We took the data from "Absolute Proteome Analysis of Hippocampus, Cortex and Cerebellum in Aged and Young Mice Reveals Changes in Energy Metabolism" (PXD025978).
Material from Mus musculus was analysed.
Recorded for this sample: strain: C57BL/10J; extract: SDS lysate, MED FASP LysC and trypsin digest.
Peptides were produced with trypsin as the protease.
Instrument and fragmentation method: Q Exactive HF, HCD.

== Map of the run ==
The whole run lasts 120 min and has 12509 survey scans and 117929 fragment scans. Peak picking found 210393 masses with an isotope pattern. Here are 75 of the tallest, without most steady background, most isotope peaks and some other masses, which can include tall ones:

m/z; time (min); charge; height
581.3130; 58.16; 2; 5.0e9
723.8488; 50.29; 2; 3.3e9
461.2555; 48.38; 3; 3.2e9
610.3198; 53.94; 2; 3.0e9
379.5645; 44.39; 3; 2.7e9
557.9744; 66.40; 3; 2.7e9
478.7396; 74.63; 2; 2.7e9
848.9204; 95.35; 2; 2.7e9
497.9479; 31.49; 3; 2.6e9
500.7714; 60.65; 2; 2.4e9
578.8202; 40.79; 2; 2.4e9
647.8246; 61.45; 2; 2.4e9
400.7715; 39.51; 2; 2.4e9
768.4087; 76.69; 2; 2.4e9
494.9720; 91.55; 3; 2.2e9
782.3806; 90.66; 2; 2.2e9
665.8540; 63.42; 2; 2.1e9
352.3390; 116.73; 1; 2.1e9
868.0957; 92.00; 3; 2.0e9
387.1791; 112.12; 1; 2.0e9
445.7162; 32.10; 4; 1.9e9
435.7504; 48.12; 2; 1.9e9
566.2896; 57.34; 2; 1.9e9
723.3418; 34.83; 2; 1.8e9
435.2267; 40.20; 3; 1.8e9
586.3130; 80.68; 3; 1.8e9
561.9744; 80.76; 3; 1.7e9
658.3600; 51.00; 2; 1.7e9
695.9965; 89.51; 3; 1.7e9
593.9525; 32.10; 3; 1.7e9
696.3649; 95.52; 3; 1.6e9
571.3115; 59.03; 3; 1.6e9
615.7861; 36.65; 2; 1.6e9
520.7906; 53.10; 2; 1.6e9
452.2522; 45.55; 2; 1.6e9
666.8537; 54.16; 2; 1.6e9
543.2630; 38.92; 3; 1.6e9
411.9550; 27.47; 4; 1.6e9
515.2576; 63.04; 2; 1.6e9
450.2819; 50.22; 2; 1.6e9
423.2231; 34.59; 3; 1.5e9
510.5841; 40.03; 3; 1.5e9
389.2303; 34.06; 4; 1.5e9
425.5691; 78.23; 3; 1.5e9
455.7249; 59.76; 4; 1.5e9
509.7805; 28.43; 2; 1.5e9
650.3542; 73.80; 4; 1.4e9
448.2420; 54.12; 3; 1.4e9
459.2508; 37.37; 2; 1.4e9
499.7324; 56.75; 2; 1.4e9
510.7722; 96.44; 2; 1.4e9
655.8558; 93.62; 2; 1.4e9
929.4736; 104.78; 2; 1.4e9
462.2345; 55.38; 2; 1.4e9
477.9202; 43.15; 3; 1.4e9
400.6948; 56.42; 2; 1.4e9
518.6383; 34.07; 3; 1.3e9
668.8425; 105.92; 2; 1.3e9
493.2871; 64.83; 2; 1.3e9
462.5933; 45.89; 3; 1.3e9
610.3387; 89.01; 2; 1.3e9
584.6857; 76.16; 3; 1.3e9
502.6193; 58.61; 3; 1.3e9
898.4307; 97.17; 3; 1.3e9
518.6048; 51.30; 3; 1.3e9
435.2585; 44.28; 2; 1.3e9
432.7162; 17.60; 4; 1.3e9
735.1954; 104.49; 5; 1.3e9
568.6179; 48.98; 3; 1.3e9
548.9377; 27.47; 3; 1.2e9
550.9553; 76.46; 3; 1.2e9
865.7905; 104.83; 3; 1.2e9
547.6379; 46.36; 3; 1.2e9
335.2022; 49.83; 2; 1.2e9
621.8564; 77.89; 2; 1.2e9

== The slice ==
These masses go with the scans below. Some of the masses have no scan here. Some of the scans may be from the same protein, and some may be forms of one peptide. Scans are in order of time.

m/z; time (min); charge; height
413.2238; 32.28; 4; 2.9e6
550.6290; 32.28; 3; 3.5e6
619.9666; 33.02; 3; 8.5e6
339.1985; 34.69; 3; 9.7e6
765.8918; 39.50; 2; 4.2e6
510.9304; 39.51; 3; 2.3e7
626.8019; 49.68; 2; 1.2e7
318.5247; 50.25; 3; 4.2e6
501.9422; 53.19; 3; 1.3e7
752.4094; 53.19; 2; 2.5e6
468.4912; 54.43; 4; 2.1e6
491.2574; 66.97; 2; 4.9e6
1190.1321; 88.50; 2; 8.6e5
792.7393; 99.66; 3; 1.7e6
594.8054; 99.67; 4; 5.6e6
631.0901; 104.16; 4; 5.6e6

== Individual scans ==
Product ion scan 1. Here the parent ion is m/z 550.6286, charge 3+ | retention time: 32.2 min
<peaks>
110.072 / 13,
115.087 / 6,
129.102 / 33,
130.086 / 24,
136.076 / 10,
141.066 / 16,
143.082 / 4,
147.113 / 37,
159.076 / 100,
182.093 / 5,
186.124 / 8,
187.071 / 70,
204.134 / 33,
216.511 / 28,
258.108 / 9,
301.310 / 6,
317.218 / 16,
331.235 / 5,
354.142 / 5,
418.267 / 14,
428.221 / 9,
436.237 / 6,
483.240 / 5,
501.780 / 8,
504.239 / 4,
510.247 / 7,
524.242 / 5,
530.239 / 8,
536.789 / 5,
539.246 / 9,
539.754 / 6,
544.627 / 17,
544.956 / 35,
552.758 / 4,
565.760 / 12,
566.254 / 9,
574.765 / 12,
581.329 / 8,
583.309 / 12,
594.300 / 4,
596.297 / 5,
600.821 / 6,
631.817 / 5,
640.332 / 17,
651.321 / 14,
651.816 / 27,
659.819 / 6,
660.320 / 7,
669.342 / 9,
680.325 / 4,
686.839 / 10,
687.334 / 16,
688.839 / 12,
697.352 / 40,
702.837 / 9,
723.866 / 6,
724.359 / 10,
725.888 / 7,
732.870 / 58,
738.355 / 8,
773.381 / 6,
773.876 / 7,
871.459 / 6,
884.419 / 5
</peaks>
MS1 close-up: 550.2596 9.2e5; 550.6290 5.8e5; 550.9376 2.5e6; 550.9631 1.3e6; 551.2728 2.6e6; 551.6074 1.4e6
Best match: QALHQARGNLDDALK - 90%
Annotation:
110.072: immonium H
129.102: y1-H2O+
130.086: y1-NH3+
147.113: y1+
182.093: b2-H2O+
331.235: y3+
536.789: y10++
544.627: precursor-H2O+++
544.956: precursor-NH3+++
594.300: b11-NH3++
600.821: y11++
651.321: b12-H2O++
651.816: b12-NH3++
660.320: b12++
669.342: y12++
686.839: b13-H2O++
687.334: b13-NH3++
725.888: y13++

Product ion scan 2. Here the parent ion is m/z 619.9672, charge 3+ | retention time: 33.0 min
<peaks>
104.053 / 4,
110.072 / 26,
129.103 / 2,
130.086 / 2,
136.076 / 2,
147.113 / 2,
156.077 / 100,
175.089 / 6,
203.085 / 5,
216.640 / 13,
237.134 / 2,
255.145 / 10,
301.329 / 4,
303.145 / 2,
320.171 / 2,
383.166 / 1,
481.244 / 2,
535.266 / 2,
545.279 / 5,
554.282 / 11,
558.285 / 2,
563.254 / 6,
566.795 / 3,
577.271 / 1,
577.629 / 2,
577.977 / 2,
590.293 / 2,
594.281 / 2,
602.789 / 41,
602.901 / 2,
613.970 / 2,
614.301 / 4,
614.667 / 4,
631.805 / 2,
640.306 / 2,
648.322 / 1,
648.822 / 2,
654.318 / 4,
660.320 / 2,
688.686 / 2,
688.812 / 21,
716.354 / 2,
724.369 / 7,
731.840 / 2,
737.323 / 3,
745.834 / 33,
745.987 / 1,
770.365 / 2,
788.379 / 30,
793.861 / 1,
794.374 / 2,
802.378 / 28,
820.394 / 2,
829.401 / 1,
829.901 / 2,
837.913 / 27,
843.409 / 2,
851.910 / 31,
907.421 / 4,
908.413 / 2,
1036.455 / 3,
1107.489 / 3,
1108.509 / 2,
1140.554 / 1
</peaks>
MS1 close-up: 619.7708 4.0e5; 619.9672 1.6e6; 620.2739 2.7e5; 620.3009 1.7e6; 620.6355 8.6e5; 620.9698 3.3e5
Best match: no peptide assigned

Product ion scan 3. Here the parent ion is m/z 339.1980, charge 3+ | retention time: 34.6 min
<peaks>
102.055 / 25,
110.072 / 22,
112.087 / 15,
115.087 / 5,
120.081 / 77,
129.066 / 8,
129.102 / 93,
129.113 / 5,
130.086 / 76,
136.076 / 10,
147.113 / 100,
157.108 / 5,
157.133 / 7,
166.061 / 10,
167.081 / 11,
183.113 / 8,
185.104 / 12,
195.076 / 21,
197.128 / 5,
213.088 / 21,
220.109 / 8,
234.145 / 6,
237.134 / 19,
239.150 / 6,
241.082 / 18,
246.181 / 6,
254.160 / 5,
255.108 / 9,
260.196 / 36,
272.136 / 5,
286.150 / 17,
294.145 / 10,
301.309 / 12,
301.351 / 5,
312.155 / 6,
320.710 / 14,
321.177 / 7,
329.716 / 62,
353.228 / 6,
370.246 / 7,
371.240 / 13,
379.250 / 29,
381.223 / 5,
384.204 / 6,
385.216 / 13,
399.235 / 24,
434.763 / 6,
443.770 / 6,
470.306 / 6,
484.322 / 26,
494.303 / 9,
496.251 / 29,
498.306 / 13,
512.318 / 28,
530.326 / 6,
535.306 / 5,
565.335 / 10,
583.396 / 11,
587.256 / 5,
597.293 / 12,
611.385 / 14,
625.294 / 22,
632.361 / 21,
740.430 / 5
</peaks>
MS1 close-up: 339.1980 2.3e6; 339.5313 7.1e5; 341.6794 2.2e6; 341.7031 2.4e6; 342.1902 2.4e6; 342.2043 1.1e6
Best match: EEVREILK - 99%
Annotation:
102.055: a1+
112.087: immonium R-NH3
129.102: y1-H2O+
129.113: immonium R
130.086: y1-NH3+
147.113: y1+
241.082: b2-H2O+
260.196: y2+
286.150: internal-RE
320.710: y5-H2O++
329.716: y5++
370.246: y6-H2O++
379.250: y6++
381.223: internal-REI-H2O
385.216: internal-EVR
399.235: internal-REI
434.763: y7-H2O++
443.770: y7++
496.251: b4-H2O+
498.306: internal-VREI
512.318: internal-REIL
625.294: b5-H2O+
Likely co-fragmented peptide: FVHPTLSSK [z=3] - y2+ 234.145, y3+ 321.177, b3+ 384.204, y5+ 535.306, y6+ 632.361

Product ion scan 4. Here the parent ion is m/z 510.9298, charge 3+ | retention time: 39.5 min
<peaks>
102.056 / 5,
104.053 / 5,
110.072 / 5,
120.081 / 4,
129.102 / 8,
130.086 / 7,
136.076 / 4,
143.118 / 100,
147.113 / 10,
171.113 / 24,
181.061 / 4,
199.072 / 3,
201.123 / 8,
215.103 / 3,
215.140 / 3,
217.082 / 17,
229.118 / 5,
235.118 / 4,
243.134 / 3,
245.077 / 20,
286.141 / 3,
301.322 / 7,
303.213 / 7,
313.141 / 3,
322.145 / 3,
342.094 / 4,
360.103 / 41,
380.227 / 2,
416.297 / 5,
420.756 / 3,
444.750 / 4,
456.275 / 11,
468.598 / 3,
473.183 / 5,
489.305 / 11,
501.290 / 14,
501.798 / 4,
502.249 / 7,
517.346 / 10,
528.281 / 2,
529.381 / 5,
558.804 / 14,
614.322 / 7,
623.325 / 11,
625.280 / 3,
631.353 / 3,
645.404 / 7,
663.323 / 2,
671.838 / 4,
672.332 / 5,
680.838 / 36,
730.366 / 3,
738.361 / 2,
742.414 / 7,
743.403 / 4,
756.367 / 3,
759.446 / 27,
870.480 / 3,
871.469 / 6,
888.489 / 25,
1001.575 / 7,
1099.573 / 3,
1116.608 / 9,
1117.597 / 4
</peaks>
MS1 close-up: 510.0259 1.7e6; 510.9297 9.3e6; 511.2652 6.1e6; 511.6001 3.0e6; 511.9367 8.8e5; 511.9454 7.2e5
Best match: AVDEDLENQTLRK - 99%
Annotation:
102.056: immonium E
129.102: y1-H2O+
130.086: y1-NH3+
143.118: a2+
147.113: y1+
171.113: b2+
201.123: internal-DL-CO
215.103: internal-VD
215.140: internal-TL
217.082: internal-DE-CO
229.118: internal-DL
243.134: internal-LE
245.077: internal-DE
286.141: b3+
303.213: y2+
342.094: internal-DED-H2O
360.103: internal-DED
380.227: y6++
416.297: y3+
444.750: y7++
501.290: y8++
517.346: y4+
558.804: y9++
614.322: y10-H2O++
623.325: y10++
625.280: b6-H2O+
645.404: y5+
671.838: y11-H2O++
672.332: y11-NH3++
680.838: y11++
730.366: y12++
742.414: y6-NH3+
759.446: y6+
870.480: y7-H2O+
871.469: y7-NH3+
888.489: y7+
1001.575: y8+
1099.573: y9-NH3+
1116.608: y9+

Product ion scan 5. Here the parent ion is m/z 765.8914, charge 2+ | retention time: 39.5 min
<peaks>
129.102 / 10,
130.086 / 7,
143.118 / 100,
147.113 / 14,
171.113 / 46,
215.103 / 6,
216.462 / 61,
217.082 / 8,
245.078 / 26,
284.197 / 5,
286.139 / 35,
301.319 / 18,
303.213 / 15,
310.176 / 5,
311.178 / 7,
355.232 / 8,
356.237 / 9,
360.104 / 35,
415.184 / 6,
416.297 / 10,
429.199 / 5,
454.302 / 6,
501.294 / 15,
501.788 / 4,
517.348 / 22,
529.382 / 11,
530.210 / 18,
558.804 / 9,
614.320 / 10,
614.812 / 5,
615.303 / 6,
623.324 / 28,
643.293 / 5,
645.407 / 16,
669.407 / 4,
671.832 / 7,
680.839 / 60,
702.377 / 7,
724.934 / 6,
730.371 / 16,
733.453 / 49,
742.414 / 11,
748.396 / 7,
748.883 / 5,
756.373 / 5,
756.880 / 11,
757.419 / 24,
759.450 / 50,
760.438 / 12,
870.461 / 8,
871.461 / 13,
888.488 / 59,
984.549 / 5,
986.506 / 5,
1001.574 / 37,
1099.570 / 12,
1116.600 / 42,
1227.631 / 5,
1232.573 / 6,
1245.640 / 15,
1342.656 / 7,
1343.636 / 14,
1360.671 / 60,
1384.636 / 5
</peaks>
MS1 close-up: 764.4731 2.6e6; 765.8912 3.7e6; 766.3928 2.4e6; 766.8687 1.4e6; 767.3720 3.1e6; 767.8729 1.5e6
The same neutral mass as scan 4, at another charge and at about the same time. Shared peaks include scan 4's y7+, y8+, y8++, y9+, y9++, y10++, y11++ and y12++.
Best match: AVDEDLENQTLRK - 99%
Annotation:
129.102: y1-H2O+
130.086: y1-NH3+
143.118: a2+
147.113: y1+
171.113: b2+
215.103: internal-VD
217.082: internal-DE-CO
245.078: internal-DE
286.139: b3+
303.213: y2+
360.104: internal-DED
415.184: b4+
416.297: y3+
501.294: y8++
517.348: y4+
530.210: b5+
558.804: y9++
614.320: y10-H2O++
614.812: y10-NH3++
623.324: y10++
643.293: b6+
645.407: y5+
671.832: y11-H2O++
680.839: y11++
730.371: y12++
742.414: y6-NH3+
756.880: precursor-H2O++
759.450: y6+
871.461: y7-NH3+
888.488: y7+
984.549: y8-NH3+
1001.574: y8+
1099.570: y9-NH3+
1116.600: y9+
1227.631: y10-H2O+
1245.640: y10+
1342.656: y11-H2O+
1343.636: y11-NH3+
1360.671: y11+

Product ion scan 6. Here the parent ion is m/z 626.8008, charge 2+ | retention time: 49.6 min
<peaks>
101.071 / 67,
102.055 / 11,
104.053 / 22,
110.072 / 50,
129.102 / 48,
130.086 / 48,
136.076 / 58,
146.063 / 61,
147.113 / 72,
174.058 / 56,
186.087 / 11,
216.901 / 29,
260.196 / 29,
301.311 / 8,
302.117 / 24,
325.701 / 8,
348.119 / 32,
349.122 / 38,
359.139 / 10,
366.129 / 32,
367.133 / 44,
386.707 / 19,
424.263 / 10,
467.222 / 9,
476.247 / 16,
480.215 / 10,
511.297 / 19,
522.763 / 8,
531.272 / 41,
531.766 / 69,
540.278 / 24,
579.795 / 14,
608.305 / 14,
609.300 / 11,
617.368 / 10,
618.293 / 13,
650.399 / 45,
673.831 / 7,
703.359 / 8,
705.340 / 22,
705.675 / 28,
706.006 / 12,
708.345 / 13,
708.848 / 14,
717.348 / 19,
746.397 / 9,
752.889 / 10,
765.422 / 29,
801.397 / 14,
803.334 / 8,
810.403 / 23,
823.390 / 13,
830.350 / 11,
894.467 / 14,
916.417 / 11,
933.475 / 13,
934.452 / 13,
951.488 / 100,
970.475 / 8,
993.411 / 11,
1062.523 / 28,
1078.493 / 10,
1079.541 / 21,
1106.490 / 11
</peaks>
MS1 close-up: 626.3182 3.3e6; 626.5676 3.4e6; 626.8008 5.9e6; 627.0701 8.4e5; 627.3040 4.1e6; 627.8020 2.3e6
Best match: [+42.0106]-MQGEDARYLK - 99%
Annotation:
101.071: immonium Q
102.055: immonium E
104.053: immonium M
129.102: y1-H2O+
130.086: y1-NH3+
136.076: immonium Y
146.063: a1+
147.113: y1+
174.058: b1+
186.087: internal-QG
260.196: y2+
302.117: b2+
325.701: y5++
359.139: b3+
476.247: y8++
531.272: y9-H2O++
531.766: y9-NH3++
540.278: y9++
618.293: precursor-NH3++
650.399: y5+
765.422: y6+
830.350: b7+
894.467: y7+
933.475: y8-H2O+
934.452: y8-NH3+
951.488: y8+
993.411: b8+
1062.523: y9-NH3+
1078.493: a9+
1079.541: y9+
1106.490: b9+

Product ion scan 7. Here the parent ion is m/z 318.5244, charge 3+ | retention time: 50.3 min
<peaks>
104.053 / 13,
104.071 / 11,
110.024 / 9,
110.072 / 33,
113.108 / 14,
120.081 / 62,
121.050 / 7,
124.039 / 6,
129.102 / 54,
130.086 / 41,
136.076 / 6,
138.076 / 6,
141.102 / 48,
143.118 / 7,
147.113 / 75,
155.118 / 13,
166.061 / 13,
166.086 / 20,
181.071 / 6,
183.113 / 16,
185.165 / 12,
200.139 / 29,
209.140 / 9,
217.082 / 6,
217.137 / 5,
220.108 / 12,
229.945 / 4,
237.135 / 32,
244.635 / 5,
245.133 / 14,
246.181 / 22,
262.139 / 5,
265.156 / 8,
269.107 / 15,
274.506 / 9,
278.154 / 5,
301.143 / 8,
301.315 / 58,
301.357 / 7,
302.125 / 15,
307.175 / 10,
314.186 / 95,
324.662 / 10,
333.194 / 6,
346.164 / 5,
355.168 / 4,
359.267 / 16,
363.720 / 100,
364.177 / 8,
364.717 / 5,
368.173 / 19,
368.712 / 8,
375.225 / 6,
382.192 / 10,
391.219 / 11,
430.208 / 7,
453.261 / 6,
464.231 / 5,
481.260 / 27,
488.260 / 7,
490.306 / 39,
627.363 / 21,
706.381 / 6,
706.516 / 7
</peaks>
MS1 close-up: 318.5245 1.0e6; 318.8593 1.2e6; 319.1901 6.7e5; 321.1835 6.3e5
Best match: NIVHMLVK - 99%
Annotation:
104.053: immonium M
110.072: immonium H
129.102: y1-H2O+
130.086: y1-NH3+
147.113: y1+
200.139: a2+
209.140: internal-VH-CO
217.137: internal-ML-CO
237.135: internal-VH
245.133: internal-ML
246.181: y2+
269.107: internal-HM
314.186: y5++
359.267: y3+
363.720: y6++
368.173: internal-VHM
382.192: internal-HML
481.260: internal-IVHM
490.306: y4+
627.363: y5+

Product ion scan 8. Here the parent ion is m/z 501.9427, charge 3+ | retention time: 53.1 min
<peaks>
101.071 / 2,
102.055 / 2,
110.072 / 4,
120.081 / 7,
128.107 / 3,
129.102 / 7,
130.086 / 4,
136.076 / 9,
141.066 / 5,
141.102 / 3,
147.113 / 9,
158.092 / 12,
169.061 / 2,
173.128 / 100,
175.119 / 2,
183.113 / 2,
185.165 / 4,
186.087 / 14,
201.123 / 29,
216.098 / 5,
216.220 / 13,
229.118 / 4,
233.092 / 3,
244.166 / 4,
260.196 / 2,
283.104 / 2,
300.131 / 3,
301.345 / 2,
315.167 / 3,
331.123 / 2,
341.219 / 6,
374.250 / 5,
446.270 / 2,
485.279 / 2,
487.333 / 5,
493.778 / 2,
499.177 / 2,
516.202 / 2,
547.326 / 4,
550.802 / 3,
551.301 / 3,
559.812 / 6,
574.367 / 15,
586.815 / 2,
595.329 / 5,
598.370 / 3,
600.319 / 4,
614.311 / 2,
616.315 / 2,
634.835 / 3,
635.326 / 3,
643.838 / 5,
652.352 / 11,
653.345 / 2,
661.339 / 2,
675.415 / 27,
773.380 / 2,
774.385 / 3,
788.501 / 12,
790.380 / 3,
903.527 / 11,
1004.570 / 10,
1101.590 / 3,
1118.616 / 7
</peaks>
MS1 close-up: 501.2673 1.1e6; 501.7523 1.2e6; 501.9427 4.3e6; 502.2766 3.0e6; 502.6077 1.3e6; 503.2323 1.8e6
Best match: SLNANTDITSLARK - 99%
Annotation:
129.102: y1-H2O+
130.086: y1-NH3+
147.113: y1+
158.092: internal-NA-CO
173.128: a2+
183.113: b2-H2O+
186.087: internal-NA
201.123: b2+
216.098: internal-NT
229.118: internal-DI
300.131: internal-NAN
315.167: b3+
331.123: internal-NTD
374.250: y3+
487.333: y4+
550.802: y10-H2O++
551.301: y10-NH3++
559.812: y10++
574.367: y5+
586.815: y11-NH3++
595.329: y11++
643.838: y12-NH3++
652.352: y12++
675.415: y6+
788.501: y7+
903.527: y8+
1004.570: y9+
1101.590: y10-NH3+
1118.616: y10+

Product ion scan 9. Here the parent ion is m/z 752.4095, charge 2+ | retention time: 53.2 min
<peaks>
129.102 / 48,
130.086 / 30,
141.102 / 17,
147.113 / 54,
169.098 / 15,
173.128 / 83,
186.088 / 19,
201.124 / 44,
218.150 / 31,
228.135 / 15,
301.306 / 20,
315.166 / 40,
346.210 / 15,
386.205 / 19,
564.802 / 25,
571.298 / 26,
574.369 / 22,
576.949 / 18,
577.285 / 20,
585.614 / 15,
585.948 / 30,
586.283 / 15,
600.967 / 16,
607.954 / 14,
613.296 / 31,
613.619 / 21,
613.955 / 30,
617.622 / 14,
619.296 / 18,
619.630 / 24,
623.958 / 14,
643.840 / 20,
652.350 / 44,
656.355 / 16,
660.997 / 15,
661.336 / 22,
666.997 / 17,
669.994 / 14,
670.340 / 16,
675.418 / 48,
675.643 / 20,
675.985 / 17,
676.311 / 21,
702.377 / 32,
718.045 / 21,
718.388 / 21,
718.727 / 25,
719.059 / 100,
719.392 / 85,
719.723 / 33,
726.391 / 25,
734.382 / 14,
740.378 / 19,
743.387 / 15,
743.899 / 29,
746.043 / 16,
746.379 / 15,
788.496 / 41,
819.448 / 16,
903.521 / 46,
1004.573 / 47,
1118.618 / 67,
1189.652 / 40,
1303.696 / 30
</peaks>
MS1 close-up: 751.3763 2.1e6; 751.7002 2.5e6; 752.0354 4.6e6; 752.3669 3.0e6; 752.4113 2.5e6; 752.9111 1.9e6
The same neutral mass as scan 8, at another charge and at about the same time. The peaks in common include scan 8's y1+, y5+, y6+, y7+, y8+, y9+, y10+ and y12++.
Best match: SLNANTDITSLARK - 98%
Annotation:
129.102: y1-H2O+
130.086: y1-NH3+
147.113: y1+
173.128: a2+
201.124: b2+
315.166: b3+
386.205: b4+
574.369: y5+
643.840: y12-NH3++
652.350: y12++
675.418: y6+
743.899: precursor-NH3++
788.496: y7+
903.521: y8+
1004.573: y9+
1118.618: y10+
1189.652: y11+
1303.696: y12+

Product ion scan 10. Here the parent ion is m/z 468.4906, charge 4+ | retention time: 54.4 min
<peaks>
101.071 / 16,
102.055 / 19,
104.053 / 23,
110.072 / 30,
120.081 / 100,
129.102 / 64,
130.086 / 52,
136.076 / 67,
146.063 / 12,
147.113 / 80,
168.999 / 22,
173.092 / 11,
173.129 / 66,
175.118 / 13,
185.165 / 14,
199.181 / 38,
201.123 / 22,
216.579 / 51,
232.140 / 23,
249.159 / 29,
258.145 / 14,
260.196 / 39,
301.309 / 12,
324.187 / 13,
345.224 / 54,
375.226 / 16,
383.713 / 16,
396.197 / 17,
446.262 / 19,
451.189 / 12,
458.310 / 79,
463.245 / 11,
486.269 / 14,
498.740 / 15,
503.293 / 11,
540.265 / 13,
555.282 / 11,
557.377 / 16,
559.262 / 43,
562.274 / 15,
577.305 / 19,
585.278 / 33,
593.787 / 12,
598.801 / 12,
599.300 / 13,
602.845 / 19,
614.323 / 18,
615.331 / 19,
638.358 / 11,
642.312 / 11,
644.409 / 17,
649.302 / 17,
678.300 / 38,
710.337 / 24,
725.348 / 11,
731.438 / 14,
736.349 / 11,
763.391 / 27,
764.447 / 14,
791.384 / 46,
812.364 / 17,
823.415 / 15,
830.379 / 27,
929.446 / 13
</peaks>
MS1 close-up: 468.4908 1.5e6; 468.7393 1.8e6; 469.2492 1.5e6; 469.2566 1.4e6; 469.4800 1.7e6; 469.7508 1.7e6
Best match: FNRGSLSLDDFRSTQK - 90%
Annotation:
101.071: immonium Q
120.081: immonium F
129.102: y1-H2O+
130.086: y1-NH3+
147.113: y1+
258.145: y2-NH3+
383.713: y6++
498.740: y8++
555.282: y9++
562.274: b5+
598.801: y10++
599.300: y10++ 13C
Likely co-fragmented peptide: EAGRYPSSVLLGR [z=3] - y1+ 175.118, y2+ 232.140, y3+ 345.224, y4+ 458.310, y5+ 557.377, y6+ 644.409, y7+ 731.438

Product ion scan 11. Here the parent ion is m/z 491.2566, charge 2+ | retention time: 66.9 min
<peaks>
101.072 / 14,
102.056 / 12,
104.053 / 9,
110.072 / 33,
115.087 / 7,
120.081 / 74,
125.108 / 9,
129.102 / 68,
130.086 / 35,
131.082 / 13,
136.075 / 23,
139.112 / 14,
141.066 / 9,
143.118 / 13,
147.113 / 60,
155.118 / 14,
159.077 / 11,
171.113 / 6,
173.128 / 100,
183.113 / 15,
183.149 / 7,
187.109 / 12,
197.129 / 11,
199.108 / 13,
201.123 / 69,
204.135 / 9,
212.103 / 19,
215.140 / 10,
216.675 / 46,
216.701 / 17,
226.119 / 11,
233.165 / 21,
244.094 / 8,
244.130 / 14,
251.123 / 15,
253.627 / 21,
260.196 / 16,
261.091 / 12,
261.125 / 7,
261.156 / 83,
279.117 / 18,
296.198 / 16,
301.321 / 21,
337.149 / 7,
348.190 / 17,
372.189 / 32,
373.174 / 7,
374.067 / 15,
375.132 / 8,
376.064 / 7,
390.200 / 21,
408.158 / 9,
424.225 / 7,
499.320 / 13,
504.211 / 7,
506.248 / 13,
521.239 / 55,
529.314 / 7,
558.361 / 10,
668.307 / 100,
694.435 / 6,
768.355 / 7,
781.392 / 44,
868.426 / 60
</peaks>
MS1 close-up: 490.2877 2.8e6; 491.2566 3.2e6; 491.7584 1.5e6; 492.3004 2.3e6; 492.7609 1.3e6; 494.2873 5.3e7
Best match: LSIFMENK - 99%
Annotation:
102.056: immonium E
104.053: immonium M
120.081: immonium F
129.102: y1-H2O+
130.086: y1-NH3+
147.113: y1+
173.128: a2+
183.113: b2-H2O+
201.123: b2+
244.094: internal-EN
244.130: y2-NH3+
251.123: internal-FM-CO
261.091: internal-ME
261.125: y4++
261.156: y2+
279.117: internal-FM
296.198: b3-H2O+
348.190: internal-SIF
372.189: y3-H2O+
373.174: y3-NH3+
375.132: internal-MEN
390.200: y3+
408.158: internal-FME
504.211: y4-NH3+
521.239: y4+
668.307: y5+
781.392: y6+
868.426: y7+

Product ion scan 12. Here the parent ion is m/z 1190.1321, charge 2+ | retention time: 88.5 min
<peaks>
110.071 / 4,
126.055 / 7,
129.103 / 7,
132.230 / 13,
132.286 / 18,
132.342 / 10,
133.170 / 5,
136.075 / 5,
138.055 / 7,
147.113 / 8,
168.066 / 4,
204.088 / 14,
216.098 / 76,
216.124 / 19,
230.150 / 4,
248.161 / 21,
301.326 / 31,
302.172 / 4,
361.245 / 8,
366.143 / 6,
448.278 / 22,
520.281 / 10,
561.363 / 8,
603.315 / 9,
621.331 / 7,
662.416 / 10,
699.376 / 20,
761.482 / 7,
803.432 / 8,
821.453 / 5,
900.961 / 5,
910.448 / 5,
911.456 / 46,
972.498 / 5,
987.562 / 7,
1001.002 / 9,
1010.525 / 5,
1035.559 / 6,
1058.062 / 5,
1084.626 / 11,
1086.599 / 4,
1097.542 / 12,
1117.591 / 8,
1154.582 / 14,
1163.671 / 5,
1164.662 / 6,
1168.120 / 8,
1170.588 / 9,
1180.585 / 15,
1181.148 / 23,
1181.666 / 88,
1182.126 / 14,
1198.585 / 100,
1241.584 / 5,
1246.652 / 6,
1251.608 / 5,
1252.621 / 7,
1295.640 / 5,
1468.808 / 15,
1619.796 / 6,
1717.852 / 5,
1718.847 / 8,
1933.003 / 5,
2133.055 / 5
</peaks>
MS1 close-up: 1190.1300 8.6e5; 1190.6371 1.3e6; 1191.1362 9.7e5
Best match: VREVSQPDWTPPPEVTLSLTK - 99%
Annotation:
129.103: y1-H2O+
147.113: y1+
216.098: internal-SQ
230.150: y2-H2O+
248.161: y2+
302.172: internal-TLS
361.245: y3+
448.278: y4+
520.281: internal-PPPEV
561.363: y5+
662.416: y6+
699.376: b6+
761.482: y7+
900.961: b16-H2O++
911.456: b8+
987.562: y9+
1001.002: b18-H2O++
1084.626: y10+
1097.542: b9+
1163.671: y11-H2O+
1164.662: y11-NH3+
1170.588: a10+
1180.585: b10-H2O+
1181.666: y11+
1198.585: b10+
1295.640: b11+
1468.808: y13+
1717.852: b15+
1718.847: b15+ 13C

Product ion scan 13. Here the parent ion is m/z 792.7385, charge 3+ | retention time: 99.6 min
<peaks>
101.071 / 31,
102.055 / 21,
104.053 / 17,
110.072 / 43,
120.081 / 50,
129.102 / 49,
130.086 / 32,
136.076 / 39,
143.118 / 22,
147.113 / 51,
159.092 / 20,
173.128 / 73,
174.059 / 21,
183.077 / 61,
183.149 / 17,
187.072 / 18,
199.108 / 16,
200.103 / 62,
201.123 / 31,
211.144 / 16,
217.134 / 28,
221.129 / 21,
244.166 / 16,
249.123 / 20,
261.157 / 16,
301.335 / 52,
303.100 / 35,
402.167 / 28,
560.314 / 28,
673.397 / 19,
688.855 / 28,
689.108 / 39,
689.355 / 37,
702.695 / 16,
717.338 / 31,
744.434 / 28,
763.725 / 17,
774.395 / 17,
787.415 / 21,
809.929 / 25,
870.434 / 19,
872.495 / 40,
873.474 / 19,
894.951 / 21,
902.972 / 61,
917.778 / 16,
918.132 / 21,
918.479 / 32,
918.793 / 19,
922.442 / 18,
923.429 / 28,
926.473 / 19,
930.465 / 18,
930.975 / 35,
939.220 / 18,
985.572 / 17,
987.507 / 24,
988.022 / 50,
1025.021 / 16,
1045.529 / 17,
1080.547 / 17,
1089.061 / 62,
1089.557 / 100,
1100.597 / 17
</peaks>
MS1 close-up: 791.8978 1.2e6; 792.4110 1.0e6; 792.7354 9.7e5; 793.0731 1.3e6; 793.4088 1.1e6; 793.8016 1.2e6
Best match: AQSDGIWGEHEVDYILFLRK - 90%
Annotation:
101.071: immonium Q
102.055: immonium E
110.072: immonium H
120.081: immonium F
129.102: y1-H2O+
130.086: y1-NH3+
136.076: immonium Y
147.113: y1+
159.092: immonium W
183.077: b2-NH3+
200.103: b2+
402.167: b4+
809.929: y13++
902.972: y14++
988.022: y16++
1045.529: y17++
1080.547: y18-NH3++
1089.061: y18++
1089.557: y18++ 13C
Likely co-fragmented peptide: LPEELGRDQNTVETLQRMHTTFEHDIQALGTQVR [z=5] - b2+ 211.144, y5+ 560.314, y6+ 673.397, y7+ 744.434, y8+ 872.495, y9+ 985.572

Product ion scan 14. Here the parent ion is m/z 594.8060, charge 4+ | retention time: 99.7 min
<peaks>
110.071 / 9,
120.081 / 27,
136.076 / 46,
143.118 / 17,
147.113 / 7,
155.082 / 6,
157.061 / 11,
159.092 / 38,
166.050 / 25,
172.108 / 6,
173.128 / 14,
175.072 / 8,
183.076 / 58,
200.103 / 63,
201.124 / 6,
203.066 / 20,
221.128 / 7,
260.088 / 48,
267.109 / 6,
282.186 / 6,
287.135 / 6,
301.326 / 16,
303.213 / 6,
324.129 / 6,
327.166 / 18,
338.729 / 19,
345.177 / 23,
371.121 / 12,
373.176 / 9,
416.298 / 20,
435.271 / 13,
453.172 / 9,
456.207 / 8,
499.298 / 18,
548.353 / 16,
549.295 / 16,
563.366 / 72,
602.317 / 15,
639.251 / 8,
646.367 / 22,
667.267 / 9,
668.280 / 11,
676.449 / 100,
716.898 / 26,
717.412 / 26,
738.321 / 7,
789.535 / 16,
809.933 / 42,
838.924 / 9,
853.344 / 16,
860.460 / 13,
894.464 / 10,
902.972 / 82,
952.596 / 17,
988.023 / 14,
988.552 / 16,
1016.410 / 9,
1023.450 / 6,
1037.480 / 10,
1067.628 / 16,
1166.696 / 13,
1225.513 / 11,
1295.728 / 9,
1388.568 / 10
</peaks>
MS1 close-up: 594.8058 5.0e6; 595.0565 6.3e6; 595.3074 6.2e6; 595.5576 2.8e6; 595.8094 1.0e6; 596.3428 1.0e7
The same neutral mass as scan 13, in a different charge state and at about the same time. Shared peaks include scan 13's b2+, y1+, y13++, y14++ and y16++.
Best match: AQSDGIWGEHEVDYILFLRK - 99%
Annotation:
110.071: immonium H
120.081: immonium F
136.076: immonium Y
147.113: y1+
159.092: immonium W
172.108: a2+
175.072: internal-SD-CO
183.076: b2-NH3+
200.103: b2+
203.066: internal-SD
260.088: internal-SDG
267.109: internal-EH
282.186: y4++
287.135: b3+
303.213: y2+
324.129: internal-GEH
338.729: y5++
416.298: y3+
453.172: internal-GEHE
563.366: y4+
602.317: y14+++
676.449: y5+
716.898: y11++
789.535: y6+
809.933: y13++
894.464: y14-NH3++
902.972: y14++
952.596: y7+
988.023: y16++
1067.628: y8+
1166.696: y9+
1295.728: y10+

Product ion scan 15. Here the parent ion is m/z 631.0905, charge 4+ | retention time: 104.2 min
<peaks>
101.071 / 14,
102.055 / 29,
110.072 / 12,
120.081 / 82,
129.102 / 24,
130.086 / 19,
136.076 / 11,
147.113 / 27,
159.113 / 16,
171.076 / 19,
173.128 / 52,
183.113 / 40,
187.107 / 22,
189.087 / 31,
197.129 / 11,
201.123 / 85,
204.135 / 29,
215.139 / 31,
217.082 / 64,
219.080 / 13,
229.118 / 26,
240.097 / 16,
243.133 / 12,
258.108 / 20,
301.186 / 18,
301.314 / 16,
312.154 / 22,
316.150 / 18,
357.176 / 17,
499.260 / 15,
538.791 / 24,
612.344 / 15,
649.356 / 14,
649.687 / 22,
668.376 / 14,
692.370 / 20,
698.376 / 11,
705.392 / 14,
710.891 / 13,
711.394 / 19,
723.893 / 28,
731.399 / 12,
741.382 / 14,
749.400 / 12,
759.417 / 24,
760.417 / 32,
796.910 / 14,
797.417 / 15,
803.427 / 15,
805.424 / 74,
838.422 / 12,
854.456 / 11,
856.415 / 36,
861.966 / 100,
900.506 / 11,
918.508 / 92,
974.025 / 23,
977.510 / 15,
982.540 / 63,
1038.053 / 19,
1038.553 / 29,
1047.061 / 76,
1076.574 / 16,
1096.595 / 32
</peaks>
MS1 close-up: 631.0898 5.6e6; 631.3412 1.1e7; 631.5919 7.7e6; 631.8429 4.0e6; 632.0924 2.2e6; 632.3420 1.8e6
Best match: LSEVEQLLYYLQNRRDSLPGK - 99%
Annotation:
101.071: immonium Q
102.055: immonium E
129.102: y1-H2O+
130.086: y1-NH3+
136.076: immonium Y
147.113: y1+
173.128: a2+
183.113: b2-H2O+
187.107: y2-NH3+
189.087: internal-SE-CO
201.123: b2+
204.135: y2+
217.082: internal-SE
229.118: internal-EV
240.097: internal-EQ-H2O
258.108: internal-EQ
301.186: y3+
312.154: b3-H2O+
316.150: internal-SEV
357.176: internal-VEQ
698.376: y17+++
723.893: y12++
731.399: y18+++
796.910: y13-NH3++
797.417: y13-NH3++ 13C
803.427: y20+++
805.424: y13++
861.966: y14++
918.508: y15++
974.025: y16-NH3++
982.540: y16++
1038.053: y17-H2O++
1038.553: y17-NH3++
1047.061: y17++
1096.595: y18++

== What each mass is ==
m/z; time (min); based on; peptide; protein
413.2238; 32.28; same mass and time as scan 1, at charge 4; QALHQARGNLDDALK; Nub1
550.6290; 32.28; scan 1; QALHQARGNLDDALK; Nub1
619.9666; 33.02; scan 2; unlabelled; -
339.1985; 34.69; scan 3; EEVREILK; Idi1
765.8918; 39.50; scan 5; AVDEDLENQTLRK; Kifap3
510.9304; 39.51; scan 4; AVDEDLENQTLRK; Kifap3
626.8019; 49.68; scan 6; [+42.0106]-MQGEDARYLK; Kifap3
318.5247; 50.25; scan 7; NIVHMLVK; Kifap3
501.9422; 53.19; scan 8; SLNANTDITSLARK; Kifap3
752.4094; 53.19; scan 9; SLNANTDITSLARK; Kifap3
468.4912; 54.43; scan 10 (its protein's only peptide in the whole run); FNRGSLSLDDFRSTQK; Snx14 (rests on one peptide)
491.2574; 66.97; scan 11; LSIFMENK; Kifap3
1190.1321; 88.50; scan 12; VREVSQPDWTPPPEVTLSLTK; Pdia4
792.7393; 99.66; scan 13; AQSDGIWGEHEVDYILFLRK; Idi1
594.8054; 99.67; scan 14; AQSDGIWGEHEVDYILFLRK; Idi1
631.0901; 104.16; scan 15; LSEVEQLLYYLQNRRDSLPGK; Kifap3

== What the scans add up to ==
- Scans 3, 13 and 14: 2 peptides of Isopentenyl-diphosphate Delta-isomerase 1 (Idi1, P58044). These scans cover residues 138-157 and 177-184 of its 227 residues.
- Scans 4, 5, 6, 7, 8, 9, 11 and 15: 6 peptides of Kinesin-associated protein 3 (Kifap3, P70188). These scans cover residues 1-10, 60-73, 86-106, 247-259, 303-310 and 330-337 of its 793 residues.